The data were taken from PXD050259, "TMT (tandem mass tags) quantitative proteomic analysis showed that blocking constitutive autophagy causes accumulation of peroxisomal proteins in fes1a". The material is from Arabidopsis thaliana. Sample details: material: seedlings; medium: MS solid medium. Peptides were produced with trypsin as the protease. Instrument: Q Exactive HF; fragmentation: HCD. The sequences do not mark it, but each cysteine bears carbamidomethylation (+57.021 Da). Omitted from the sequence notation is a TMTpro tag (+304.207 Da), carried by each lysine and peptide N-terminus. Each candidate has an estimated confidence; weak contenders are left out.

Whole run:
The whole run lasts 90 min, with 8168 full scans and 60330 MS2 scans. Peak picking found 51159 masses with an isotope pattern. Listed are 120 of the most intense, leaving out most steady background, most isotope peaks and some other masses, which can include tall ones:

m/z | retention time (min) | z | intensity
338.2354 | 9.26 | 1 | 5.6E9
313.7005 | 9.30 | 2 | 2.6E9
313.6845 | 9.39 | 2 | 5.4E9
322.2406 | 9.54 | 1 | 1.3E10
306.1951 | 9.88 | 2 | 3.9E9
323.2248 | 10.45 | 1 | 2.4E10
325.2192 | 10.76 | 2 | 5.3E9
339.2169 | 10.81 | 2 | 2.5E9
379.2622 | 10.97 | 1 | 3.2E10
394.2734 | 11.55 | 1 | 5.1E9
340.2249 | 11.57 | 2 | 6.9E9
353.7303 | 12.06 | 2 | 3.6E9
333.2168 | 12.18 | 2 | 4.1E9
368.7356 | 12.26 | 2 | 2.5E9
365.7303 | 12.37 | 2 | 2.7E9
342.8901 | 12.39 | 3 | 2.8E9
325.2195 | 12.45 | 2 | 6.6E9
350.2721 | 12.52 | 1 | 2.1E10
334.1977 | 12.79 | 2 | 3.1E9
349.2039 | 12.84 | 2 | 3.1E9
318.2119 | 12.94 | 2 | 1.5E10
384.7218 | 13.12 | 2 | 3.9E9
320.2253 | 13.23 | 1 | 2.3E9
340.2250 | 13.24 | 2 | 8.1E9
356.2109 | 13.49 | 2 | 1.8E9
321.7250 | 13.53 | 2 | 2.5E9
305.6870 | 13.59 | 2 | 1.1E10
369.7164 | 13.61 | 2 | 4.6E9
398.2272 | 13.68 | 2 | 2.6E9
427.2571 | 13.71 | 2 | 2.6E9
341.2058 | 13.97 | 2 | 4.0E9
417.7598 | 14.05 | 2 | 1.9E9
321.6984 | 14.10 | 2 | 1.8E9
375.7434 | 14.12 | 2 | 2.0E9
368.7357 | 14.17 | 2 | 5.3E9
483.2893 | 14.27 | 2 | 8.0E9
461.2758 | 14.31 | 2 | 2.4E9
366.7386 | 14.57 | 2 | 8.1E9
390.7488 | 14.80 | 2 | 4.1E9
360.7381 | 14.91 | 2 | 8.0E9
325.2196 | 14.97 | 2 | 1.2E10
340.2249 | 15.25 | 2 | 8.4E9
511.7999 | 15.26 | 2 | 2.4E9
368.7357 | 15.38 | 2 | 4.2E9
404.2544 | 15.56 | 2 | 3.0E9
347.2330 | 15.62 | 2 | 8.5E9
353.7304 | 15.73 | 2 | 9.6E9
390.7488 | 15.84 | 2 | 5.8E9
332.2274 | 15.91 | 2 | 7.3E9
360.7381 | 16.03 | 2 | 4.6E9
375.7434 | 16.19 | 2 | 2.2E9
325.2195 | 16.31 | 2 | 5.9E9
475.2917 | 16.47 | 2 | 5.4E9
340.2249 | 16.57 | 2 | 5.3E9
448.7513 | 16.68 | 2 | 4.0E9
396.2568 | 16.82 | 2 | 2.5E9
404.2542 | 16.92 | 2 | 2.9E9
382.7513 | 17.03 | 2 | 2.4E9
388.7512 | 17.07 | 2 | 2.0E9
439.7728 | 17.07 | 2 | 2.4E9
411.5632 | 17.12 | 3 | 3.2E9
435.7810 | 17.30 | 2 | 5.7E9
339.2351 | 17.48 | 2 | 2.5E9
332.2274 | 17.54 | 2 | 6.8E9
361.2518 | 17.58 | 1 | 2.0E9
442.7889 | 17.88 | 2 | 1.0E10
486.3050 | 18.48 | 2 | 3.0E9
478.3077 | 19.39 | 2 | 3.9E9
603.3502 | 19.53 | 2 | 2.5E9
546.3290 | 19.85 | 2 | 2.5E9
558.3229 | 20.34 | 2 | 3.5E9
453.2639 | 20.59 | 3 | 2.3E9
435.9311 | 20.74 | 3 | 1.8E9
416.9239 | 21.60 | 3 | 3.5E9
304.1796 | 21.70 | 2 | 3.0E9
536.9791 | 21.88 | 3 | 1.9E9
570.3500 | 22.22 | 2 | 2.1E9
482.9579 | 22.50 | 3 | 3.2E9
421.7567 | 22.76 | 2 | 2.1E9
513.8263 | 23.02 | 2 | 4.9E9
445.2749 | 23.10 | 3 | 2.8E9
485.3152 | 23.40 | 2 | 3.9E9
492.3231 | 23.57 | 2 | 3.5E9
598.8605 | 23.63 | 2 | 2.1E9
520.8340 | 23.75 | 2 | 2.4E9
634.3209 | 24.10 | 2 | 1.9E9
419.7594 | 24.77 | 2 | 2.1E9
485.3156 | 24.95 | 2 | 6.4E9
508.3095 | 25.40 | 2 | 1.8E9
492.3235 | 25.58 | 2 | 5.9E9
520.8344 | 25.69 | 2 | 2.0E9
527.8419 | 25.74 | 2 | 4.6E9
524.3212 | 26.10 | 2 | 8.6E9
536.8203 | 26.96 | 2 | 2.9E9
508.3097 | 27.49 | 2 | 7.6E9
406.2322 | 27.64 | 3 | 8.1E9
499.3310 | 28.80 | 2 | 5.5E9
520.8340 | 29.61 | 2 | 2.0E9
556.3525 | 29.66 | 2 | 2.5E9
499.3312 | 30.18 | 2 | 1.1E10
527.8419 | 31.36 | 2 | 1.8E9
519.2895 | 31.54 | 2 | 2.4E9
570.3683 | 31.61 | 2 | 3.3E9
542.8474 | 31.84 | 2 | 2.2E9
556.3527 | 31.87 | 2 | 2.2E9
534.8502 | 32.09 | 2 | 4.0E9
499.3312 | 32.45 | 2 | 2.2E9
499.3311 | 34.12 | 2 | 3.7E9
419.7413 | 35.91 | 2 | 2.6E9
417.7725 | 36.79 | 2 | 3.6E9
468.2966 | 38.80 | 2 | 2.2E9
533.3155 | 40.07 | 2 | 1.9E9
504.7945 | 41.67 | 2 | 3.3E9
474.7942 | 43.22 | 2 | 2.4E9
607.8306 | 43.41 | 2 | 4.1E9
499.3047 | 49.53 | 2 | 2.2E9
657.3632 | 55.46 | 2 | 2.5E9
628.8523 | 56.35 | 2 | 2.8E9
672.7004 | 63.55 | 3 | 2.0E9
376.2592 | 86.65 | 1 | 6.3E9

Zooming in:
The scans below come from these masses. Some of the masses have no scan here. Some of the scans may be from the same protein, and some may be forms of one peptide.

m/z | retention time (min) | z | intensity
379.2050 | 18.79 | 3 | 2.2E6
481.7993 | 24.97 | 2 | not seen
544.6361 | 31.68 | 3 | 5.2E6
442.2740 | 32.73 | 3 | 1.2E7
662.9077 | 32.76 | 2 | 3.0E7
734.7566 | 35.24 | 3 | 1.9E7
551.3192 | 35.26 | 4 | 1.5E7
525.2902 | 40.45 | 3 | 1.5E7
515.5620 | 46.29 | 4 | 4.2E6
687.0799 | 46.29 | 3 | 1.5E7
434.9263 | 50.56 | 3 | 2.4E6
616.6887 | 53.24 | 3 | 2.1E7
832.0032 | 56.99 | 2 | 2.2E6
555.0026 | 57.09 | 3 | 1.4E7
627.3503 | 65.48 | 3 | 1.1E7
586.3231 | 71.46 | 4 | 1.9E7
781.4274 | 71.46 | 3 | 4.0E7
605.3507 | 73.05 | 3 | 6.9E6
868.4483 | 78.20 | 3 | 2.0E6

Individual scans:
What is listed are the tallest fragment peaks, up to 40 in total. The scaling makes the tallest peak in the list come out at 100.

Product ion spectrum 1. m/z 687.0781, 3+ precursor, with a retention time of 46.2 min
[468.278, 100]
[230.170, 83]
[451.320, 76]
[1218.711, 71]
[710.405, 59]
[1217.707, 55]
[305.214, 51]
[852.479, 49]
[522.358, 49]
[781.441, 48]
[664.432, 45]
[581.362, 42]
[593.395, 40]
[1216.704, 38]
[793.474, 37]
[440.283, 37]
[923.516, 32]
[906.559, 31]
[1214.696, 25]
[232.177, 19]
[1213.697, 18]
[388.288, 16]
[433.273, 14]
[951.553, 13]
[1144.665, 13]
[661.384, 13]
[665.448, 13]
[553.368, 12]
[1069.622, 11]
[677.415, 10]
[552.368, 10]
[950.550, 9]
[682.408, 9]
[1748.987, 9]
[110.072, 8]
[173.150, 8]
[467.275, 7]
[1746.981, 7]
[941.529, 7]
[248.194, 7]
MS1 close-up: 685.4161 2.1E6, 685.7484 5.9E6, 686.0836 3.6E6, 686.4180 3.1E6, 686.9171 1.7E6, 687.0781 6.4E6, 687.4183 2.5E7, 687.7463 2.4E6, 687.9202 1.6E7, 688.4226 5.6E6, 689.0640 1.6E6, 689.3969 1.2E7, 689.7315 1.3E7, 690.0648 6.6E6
Candidate sequences:
1. QLDEGKDLTK (90%)
Source protein: Serine/threonine-protein kinase BSK1-like TPR repeats domain-containing protein (C24_LOCUS11596, A0A5S9X920)
Assigned peaks: whole tag = 305.214, b(1) = 433.273, y(1) = 451.320, y(2) = 552.368, b(3) = 661.384, y(3) = 665.448
Probable co-eluting peptide: YIEAAAK (2+, m/z 687.42): y(2) = 522.358, b(2) = 581.362, y(3) = 593.395, y(4) = 664.432, b(3) = 710.405, b(4) = 781.441, y(5) = 793.474, b(5) = 852.479, y(6) = 906.559, b(6) = 923.516

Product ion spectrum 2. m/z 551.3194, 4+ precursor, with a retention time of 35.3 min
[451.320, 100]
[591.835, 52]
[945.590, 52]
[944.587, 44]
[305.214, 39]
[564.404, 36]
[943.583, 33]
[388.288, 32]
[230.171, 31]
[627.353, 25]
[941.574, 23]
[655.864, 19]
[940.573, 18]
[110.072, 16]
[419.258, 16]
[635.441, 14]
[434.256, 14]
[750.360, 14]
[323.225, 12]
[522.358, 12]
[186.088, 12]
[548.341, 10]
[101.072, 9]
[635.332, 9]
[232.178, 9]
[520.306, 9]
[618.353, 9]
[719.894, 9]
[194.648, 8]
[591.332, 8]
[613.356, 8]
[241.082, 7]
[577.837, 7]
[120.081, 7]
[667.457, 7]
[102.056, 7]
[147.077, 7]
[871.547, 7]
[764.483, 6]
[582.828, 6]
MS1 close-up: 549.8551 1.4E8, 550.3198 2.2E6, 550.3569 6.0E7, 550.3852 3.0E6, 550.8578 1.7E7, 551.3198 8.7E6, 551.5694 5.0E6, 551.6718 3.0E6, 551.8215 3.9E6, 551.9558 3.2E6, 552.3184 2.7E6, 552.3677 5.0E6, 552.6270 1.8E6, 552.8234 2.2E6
Candidate sequences:
1. NTDDKAGQEALK (99%)
Source protein: Succinate dehydrogenase subunit 5, mitochondrial (SDH5, Q9SX77)
Assigned peaks: Q immonium = 101.072, E immonium = 102.056, internal-GQ = 186.088, whole tag = 305.214, b(1) = 419.258, y(1) = 451.320, b(2) = 520.306, internal-DK = 548.341, y(2) = 564.404, b(5)-H2O^2 = 582.828, b(5)^2 = 591.835, b(6)-H2O^2 = 618.353, b(6)^2 = 627.353, b(3) = 635.332, y(3) = 635.441, b(7)^2 = 655.864, b(8)^2 = 719.894, b(4) = 750.360, y(4) = 764.483

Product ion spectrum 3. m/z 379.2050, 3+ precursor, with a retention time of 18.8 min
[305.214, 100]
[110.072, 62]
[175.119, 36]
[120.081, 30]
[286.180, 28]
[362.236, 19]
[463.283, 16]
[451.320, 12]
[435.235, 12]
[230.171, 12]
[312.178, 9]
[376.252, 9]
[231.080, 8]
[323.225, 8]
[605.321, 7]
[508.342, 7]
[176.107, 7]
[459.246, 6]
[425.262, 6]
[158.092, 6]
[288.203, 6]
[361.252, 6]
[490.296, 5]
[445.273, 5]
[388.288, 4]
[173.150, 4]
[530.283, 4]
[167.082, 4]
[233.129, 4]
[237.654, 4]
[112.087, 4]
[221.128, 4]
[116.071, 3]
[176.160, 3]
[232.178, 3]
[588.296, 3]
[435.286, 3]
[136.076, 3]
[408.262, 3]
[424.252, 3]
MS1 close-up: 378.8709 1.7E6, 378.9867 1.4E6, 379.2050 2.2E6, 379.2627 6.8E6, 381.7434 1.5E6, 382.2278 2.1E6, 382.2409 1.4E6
Candidate sequences:
1. GQDAFHR via the M+1 peak (99%)
Source protein: Serine/threonine-protein kinase BSK1-like TPR repeats domain-containing protein (C24_LOCUS11596, A0A5S9X920)
Assigned peaks: H immonium = 110.072, R-NH3 immonium = 112.087, F immonium = 120.081, y(1)-NH3 = 158.092, y(1) = 175.119, whole tag = 305.214, y(2) = 312.178, b(1) = 362.236, y(3) = 459.246, b(2) = 490.296, y(4) = 530.283, b(3)-NH3 = 588.296, b(3) = 605.321

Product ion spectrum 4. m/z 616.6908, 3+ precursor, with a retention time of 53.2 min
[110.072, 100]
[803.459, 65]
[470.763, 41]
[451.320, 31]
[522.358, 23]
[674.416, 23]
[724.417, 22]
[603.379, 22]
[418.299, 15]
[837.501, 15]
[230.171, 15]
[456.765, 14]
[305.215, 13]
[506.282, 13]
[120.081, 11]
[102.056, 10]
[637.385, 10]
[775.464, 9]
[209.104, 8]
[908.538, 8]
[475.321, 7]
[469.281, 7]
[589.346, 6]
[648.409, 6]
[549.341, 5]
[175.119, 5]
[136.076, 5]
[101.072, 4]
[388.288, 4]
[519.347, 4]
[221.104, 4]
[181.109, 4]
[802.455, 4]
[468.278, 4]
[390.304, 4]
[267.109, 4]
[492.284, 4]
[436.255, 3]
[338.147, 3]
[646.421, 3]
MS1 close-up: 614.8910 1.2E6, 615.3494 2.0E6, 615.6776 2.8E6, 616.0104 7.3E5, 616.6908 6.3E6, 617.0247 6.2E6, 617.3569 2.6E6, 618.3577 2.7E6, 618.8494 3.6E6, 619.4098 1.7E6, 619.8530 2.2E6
Candidate sequences:
1. LGQAEHALSDAK (99%)
Source protein: Serine/threonine-protein kinase BSK1-like TPR repeats domain-containing protein (C24_LOCUS11596, A0A5S9X920)
Assigned peaks: Q immonium = 101.072, E immonium = 102.056, H immonium = 110.072, internal-HA-CO = 181.109, internal-HA = 209.104, internal-EH = 267.109, whole tag = 305.215, internal-AEH = 338.147, a(1) = 390.304, b(1) = 418.299, y(1) = 451.320, b(6)^2 = 470.763, b(2) = 475.321, b(7)^2 = 506.282, y(2) = 522.358, b(3) = 603.379, y(3) = 637.385, a(4) = 646.421, b(4) = 674.416, y(4) = 724.417, a(5) = 775.464, b(5) = 803.459, y(5) = 837.501, y(6) = 908.538

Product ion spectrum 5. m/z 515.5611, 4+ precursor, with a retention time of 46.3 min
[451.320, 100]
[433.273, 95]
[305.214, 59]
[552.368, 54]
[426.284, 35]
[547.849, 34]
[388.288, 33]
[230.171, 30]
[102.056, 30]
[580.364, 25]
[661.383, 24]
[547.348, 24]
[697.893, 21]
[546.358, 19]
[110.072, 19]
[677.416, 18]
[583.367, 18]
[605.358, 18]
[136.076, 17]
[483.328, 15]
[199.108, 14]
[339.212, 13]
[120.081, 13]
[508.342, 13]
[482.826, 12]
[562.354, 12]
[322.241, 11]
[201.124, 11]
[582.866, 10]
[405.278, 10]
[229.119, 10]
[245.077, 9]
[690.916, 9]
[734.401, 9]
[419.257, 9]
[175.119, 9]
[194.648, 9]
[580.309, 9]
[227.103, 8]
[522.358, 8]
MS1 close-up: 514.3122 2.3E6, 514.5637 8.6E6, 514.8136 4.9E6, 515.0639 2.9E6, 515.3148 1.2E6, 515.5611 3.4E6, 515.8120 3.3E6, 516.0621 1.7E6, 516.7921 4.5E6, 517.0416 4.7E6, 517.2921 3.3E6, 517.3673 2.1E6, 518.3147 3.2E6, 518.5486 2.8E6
Same neutral mass as scan 1, at another charge and at about the same time. Shared peaks include scan 1's b(1), b(3), y(1) and y(2).
Candidate sequences:
1. QLDEGKDLTK (99%)
Source protein: Serine/threonine-protein kinase BSK1-like TPR repeats domain-containing protein (C24_LOCUS11596, A0A5S9X920)
Assigned peaks: E immonium = 102.056, whole tag = 305.214, a(1) = 405.278, b(1) = 433.273, y(1) = 451.320, b(2) = 546.358, y(2) = 552.368, internal-GKD = 605.358, b(3) = 661.383, y(7)-H2O^2 = 690.916, b(7)^2 = 697.893, internal-DEGK = 734.401

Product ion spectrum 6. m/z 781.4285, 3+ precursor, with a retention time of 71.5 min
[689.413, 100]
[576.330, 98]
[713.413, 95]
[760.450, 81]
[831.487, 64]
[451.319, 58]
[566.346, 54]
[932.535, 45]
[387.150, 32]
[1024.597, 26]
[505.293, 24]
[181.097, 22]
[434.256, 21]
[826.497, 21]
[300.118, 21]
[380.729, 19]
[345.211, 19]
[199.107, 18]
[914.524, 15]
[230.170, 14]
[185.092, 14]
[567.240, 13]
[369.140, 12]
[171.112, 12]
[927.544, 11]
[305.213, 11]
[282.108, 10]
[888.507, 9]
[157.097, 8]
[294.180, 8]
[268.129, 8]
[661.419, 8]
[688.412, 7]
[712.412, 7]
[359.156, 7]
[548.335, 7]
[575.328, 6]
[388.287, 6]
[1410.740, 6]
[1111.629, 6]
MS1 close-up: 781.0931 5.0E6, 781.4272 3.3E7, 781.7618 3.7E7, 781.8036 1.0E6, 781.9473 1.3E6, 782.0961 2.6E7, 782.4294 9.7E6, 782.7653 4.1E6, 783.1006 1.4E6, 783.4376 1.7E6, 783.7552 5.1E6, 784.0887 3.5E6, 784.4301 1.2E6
Candidate sequences:
1. EAALAATPSDSPTIFDK (99%)
Source protein: Adenylylsulfatase HINT1 (HINT1, Q8GUN2)
Assigned peaks: internal-PS-CO = 157.097, internal-TP-CO = 171.112, internal-TP-H2O = 181.097, internal-PS = 185.092, internal-TP = 199.107, internal-PSD-H2O = 282.108, internal-PSD = 300.118, whole tag = 305.213, internal-PSDS = 387.150, b(1) = 434.256, y(1) = 451.319, b(2) = 505.293, a(3) = 548.335, y(2) = 566.346, b(3) = 576.330, a(4) = 661.419, b(4) = 689.413, y(3) = 713.413, b(5) = 760.450, y(4) = 826.497, b(6) = 831.487, b(7)-H2O = 914.524, y(5) = 927.544, b(7) = 932.535, y(6) = 1024.597, y(7) = 1111.629, y(10) = 1410.740

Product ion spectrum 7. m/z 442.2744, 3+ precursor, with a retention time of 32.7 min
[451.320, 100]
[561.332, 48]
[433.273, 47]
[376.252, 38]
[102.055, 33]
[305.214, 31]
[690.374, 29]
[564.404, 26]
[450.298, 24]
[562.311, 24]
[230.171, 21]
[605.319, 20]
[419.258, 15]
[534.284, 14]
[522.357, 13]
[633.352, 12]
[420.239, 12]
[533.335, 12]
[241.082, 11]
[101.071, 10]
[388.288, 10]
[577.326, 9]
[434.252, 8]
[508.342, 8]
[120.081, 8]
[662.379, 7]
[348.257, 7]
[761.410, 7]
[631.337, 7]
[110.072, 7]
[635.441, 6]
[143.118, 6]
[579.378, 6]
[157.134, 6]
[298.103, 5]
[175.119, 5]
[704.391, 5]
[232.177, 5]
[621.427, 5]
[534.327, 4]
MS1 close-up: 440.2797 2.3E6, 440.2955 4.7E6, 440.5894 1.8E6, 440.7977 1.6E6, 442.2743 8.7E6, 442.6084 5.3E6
Against scan 2, the neutral mass is about 877.45 Da lighter. The peaks in common include scan 2's y(1), y(2) and y(3).
Candidate sequences:
1. AGQEALK (99%)
Source protein: Succinate dehydrogenase subunit 5, mitochondrial (SDH5, Q9SX77)
Assigned peaks: Q immonium = 101.071, E immonium = 102.055, whole tag = 305.214, a(1) = 348.257, b(1) = 376.252, b(2) = 433.273, y(1) = 451.320, a(3) = 533.335, b(3) = 561.332, y(2) = 564.404, y(3) = 635.441, a(4) = 662.379, b(4) = 690.374, b(5) = 761.410

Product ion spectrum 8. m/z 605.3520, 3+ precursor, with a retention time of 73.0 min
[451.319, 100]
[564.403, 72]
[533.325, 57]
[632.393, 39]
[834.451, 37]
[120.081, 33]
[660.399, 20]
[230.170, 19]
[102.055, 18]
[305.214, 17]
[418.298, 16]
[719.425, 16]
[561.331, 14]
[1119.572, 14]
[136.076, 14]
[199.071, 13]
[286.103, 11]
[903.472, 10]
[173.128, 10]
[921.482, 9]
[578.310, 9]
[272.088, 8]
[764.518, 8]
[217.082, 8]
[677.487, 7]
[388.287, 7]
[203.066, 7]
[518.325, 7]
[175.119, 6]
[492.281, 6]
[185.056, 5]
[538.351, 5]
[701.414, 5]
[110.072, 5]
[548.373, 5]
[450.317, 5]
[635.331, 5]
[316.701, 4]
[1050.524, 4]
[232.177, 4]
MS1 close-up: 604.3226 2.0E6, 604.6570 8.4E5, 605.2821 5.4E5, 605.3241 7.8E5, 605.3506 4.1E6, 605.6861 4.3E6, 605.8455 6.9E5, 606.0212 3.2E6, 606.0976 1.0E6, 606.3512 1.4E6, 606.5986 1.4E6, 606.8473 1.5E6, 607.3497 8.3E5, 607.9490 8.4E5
Candidate sequences:
1. LDVSDSESLLK (99%)
Source protein: Alpha-aminoadipic semialdehyde synthase (LKR/SDH, Q9SMZ4)
Assigned peaks: E immonium = 102.055, internal-SD-H2O = 185.056, internal-SE-H2O = 199.071, internal-SD = 203.066, internal-SE = 217.082, whole tag = 305.214, b(1) = 418.298, y(1) = 451.319, b(2) = 533.325, y(2) = 564.403, b(3) = 632.393, y(3) = 677.487, b(4)-H2O = 701.414, b(4) = 719.425, y(4) = 764.518, b(5) = 834.451, b(6)-H2O = 903.472, b(6) = 921.482, b(7) = 1050.524

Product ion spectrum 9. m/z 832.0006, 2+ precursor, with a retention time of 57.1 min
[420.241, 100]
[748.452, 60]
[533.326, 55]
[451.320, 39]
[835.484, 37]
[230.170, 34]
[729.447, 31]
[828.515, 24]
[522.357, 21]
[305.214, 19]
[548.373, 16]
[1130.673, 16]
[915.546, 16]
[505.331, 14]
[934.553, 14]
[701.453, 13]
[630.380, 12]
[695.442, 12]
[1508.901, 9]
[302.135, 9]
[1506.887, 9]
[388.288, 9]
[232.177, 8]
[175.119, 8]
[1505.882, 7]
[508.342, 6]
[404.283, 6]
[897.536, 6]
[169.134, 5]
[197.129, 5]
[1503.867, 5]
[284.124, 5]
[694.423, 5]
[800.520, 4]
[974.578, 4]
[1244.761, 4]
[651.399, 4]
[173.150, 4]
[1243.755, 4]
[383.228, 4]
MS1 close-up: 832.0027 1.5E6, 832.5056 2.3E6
Candidate sequences:
1. DLPVVSPEAK (99%)
Source protein: Serine/threonine-protein kinase BSK1-like TPR repeats domain-containing protein (C24_LOCUS11596, A0A5S9X920)
Assigned peaks: internal-PV-CO = 169.134, internal-PV = 197.129, whole tag = 305.214, internal-PVVS = 383.228, b(1) = 420.241, y(1) = 451.320, a(2) = 505.331, y(2) = 522.357, b(2) = 533.326, b(3) = 630.380, y(3) = 651.399, a(4) = 701.453, b(4) = 729.447, y(4) = 748.452, a(5) = 800.520, b(5) = 828.515, y(5) = 835.484, b(6)-H2O = 897.536, b(6) = 915.546, y(6) = 934.553, y(8) = 1130.673, y(9) = 1243.755, y(9) 13C = 1244.761

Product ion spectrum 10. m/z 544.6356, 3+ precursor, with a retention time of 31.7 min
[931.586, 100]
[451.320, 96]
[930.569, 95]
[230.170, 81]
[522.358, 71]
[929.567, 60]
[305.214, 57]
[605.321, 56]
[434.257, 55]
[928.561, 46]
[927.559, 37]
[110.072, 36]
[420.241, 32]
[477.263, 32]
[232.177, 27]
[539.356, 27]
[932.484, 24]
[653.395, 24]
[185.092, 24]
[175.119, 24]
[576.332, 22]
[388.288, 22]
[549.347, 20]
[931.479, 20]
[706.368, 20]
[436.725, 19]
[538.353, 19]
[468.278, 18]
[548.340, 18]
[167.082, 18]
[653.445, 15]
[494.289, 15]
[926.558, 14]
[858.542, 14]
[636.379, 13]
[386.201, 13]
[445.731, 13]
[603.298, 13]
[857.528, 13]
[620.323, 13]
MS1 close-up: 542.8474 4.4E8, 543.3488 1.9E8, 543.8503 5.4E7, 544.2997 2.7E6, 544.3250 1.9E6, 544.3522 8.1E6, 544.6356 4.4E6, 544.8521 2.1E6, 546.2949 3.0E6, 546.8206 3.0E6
Candidate sequences:
1. N[+0.9840]GQTTTAMAK (99%)
Source protein: Alpha-aminoadipic semialdehyde synthase (LKR/SDH, Q9SMZ4)
Assigned peaks: whole tag = 305.214, b(1) = 420.241, y(1) = 451.320, b(2) = 477.263, y(2) = 522.358, b(3) = 605.321, y(3) = 653.395, b(4) = 706.368

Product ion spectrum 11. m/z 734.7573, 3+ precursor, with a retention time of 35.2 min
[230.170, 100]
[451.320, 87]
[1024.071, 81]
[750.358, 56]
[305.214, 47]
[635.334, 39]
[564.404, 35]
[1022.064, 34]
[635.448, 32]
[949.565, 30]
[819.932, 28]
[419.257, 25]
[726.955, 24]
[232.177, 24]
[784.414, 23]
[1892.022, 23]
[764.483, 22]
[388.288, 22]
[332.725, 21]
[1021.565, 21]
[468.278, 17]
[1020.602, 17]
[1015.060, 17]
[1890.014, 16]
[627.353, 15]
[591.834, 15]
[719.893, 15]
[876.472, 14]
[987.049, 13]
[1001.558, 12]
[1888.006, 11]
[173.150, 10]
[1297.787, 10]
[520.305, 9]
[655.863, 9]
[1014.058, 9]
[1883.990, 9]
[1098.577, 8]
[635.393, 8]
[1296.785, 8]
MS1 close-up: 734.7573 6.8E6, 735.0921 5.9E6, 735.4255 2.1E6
The same neutral mass as scan 2, in a different charge state and at about the same time. Shared peaks include scan 2's b(4), b(5)^2, b(6)^2, b(7)^2, b(8)^2, y(1), y(2) and y(4).
Candidate sequences:
1. NTDDKAGQEALK (99%)
Source protein: Succinate dehydrogenase subunit 5, mitochondrial (SDH5, Q9SX77)
Assigned peaks: whole tag = 305.214, b(1) = 419.257, y(1) = 451.320, b(2) = 520.305, y(2) = 564.404, b(5)^2 = 591.834, b(6)^2 = 627.353, b(3) = 635.334, b(7)^2 = 655.863, b(8)^2 = 719.893, y(8)^2 = 726.955, b(4) = 750.358, y(4) = 764.483, b(9)^2 = 784.414, b(10)^2 = 819.932, b(11)^2 = 876.472, y(6) = 949.565, y(7) = 1020.602

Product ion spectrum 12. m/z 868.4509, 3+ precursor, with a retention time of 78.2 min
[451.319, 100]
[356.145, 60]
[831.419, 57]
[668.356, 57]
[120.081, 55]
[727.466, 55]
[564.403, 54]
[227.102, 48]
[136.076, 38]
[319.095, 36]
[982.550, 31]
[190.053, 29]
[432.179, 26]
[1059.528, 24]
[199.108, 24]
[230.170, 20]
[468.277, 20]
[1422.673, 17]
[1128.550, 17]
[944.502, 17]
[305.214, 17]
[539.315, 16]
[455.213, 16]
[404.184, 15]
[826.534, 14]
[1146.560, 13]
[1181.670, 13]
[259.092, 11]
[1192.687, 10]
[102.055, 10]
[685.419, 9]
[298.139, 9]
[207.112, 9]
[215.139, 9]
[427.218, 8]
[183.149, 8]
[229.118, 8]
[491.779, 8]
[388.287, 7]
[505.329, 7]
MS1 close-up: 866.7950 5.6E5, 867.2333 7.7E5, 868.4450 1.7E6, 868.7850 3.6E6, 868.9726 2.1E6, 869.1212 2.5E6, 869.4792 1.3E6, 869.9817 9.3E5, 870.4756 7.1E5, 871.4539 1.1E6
Candidate sequences:
1. YAEYLDSFEPEEVYLK (99%)
Source protein: Succinate dehydrogenase subunit 5, mitochondrial (SDH5, Q9SX77)
Assigned peaks: E immonium = 102.055, F immonium = 120.081, Y immonium = 136.076, internal-EP-CO = 199.108, internal-EP = 227.102, internal-LD = 229.118, internal-EE = 259.092, whole tag = 305.214, internal-EPE = 356.145, y(1) = 451.319, internal-PEEV = 455.213, b(1) = 468.277, b(2) = 539.315, y(2) = 564.403, b(3) = 668.356, y(3) = 727.466, y(4) = 826.534, b(4) = 831.419, b(5) = 944.502, b(6) = 1059.528, b(7)-H2O = 1128.550, b(7) = 1146.560, y(7) = 1181.670, b(9) = 1422.673

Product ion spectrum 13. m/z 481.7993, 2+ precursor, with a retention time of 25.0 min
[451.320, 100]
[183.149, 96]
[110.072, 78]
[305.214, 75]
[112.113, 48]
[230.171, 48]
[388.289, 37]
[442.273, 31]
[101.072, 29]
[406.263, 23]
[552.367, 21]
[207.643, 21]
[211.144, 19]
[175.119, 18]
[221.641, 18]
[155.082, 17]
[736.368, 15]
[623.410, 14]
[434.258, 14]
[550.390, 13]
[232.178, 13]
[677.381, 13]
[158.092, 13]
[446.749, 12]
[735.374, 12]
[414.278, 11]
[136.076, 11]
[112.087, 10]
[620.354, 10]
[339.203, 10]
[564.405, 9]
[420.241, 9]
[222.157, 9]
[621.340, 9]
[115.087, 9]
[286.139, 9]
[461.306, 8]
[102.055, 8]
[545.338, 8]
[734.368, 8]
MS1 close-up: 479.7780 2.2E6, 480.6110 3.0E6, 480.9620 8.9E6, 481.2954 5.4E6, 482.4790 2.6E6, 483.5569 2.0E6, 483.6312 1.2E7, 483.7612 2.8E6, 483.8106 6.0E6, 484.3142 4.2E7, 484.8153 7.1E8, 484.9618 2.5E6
Candidate sequences: no peptide assigned

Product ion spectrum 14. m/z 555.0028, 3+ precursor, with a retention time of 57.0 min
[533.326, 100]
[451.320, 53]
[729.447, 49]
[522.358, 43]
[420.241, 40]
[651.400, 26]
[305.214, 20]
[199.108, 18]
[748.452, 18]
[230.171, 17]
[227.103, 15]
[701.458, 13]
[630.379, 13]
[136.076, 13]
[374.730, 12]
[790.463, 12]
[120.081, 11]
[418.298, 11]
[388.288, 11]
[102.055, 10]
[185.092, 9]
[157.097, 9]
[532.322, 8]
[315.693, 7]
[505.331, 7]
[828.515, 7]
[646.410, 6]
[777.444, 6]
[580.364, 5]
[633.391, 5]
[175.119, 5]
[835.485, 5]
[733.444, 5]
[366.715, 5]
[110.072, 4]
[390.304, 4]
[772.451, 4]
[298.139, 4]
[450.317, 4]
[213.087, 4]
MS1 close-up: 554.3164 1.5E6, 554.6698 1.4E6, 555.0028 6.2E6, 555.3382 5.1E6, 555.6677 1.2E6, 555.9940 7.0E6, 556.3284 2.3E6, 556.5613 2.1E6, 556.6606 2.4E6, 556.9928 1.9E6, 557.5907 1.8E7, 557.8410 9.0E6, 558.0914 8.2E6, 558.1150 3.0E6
Same neutral mass as scan 9, in a different charge state and at about the same time. Shared peaks include that scan's b(3), b(4), b(5), y(1), y(2), y(3), y(4) and y(5).
Candidate sequences:
1. DLPVVSPEAK (99%)
Source protein: Serine/threonine-protein kinase BSK1-like TPR repeats domain-containing protein (C24_LOCUS11596, A0A5S9X920)
Assigned peaks: E immonium = 102.055, internal-SP-CO = 157.097, internal-SP = 185.092, internal-PE-CO = 199.108, internal-PE = 227.103, internal-PEA = 298.139, whole tag = 305.214, y(4)^2 = 374.730, b(1) = 420.241, y(1) = 451.320, a(2) = 505.331, y(2) = 522.358, b(2) = 533.326, b(3) = 630.379, y(3)-H2O = 633.391, y(3) = 651.400, b(4) = 729.447, y(4) = 748.452, b(5) = 828.515, y(5) = 835.485

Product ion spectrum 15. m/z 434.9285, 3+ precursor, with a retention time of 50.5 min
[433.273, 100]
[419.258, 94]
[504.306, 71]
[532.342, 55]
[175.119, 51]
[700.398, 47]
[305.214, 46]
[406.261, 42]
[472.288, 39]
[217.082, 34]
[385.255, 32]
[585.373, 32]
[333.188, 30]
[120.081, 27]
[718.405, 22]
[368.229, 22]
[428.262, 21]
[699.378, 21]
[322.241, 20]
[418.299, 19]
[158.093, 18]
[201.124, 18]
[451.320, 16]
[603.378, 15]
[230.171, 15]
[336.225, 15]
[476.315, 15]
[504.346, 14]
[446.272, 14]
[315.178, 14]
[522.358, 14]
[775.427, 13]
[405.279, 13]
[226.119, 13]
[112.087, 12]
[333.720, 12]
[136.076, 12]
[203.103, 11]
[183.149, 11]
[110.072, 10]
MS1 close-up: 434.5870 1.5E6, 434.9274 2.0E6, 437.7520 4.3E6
Candidate sequences:
1. QAVDISPLR (99%)
Source protein: Small ribosomal subunit protein uS7z (RPS5A, Q9ZUT9) (or a close relative)
Assigned peaks: R-NH3 immonium = 112.087, y(1)-NH3 = 158.093, y(1) = 175.119, internal-IS = 201.124, whole tag = 305.214, y(3)-NH3 = 368.229, y(3) = 385.255, a(1) = 405.279, b(1) = 433.273, y(4) = 472.288, a(2) = 476.315, b(2) = 504.306, y(5) = 585.373, b(3) = 603.378, y(6) = 700.398, b(4) = 718.405

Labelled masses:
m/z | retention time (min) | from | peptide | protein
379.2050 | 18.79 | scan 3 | GQDAFHR via the M+1 peak | Serine/threonine-protein kinase BSK1-like TPR repeats domain-containing protein (A0A5S9X920)
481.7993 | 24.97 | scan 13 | not assigned | -
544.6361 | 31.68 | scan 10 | N[+0.9840]GQTTTAMAK | LKR/SDH
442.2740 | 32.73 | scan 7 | AGQEALK | SDH5
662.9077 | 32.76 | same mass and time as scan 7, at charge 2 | AGQEALK | SDH5
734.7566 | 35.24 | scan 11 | NTDDKAGQEALK | SDH5
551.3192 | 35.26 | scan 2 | NTDDKAGQEALK | SDH5
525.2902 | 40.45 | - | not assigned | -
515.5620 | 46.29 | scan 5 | QLDEGKDLTK | Serine/threonine-protein kinase BSK1-like TPR repeats domain-containing protein (A0A5S9X920)
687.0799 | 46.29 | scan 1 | QLDEGKDLTK | Serine/threonine-protein kinase BSK1-like TPR repeats domain-containing protein (A0A5S9X920)
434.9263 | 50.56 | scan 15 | QAVDISPLR | RPS5A (or a close relative)
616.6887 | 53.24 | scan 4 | LGQAEHALSDAK | Serine/threonine-protein kinase BSK1-like TPR repeats domain-containing protein (A0A5S9X920)
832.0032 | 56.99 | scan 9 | DLPVVSPEAK | Serine/threonine-protein kinase BSK1-like TPR repeats domain-containing protein (A0A5S9X920)
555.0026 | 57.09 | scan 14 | DLPVVSPEAK | Serine/threonine-protein kinase BSK1-like TPR repeats domain-containing protein (A0A5S9X920)
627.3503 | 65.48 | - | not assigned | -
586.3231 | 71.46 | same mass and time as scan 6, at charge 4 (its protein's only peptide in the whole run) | EAALAATPSDSPTIFDK | HINT1 (rests on one peptide)
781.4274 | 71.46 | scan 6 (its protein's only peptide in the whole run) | EAALAATPSDSPTIFDK | HINT1 (rests on one peptide)
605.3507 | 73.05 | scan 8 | LDVSDSESLLK | LKR/SDH
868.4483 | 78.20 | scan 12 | YAEYLDSFEPEEVYLK | SDH5

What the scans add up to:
- Scans 1, 3, 4, 5, 9 and 14: 4 peptides of Serine/threonine-protein kinase BSK1-like TPR repeats domain-containing protein (C24_LOCUS11596, A0A5S9X920). These scans cover residues 260-269, 540-549, 559-565 and 599-610 of its 680 residues.
- Scans 2, 7, 11 and 12: 3 peptides of Succinate dehydrogenase subunit 5, mitochondrial (SDH5, Q9SX77). These scans cover residues 134-145 and 197-212 of its 257 residues.
- Scans 8 and 10: 2 peptides of Alpha-aminoadipic semialdehyde synthase (LKR/SDH, Q9SMZ4). These scans cover residues 658-668 and 1004-1013 of its 1064 residues.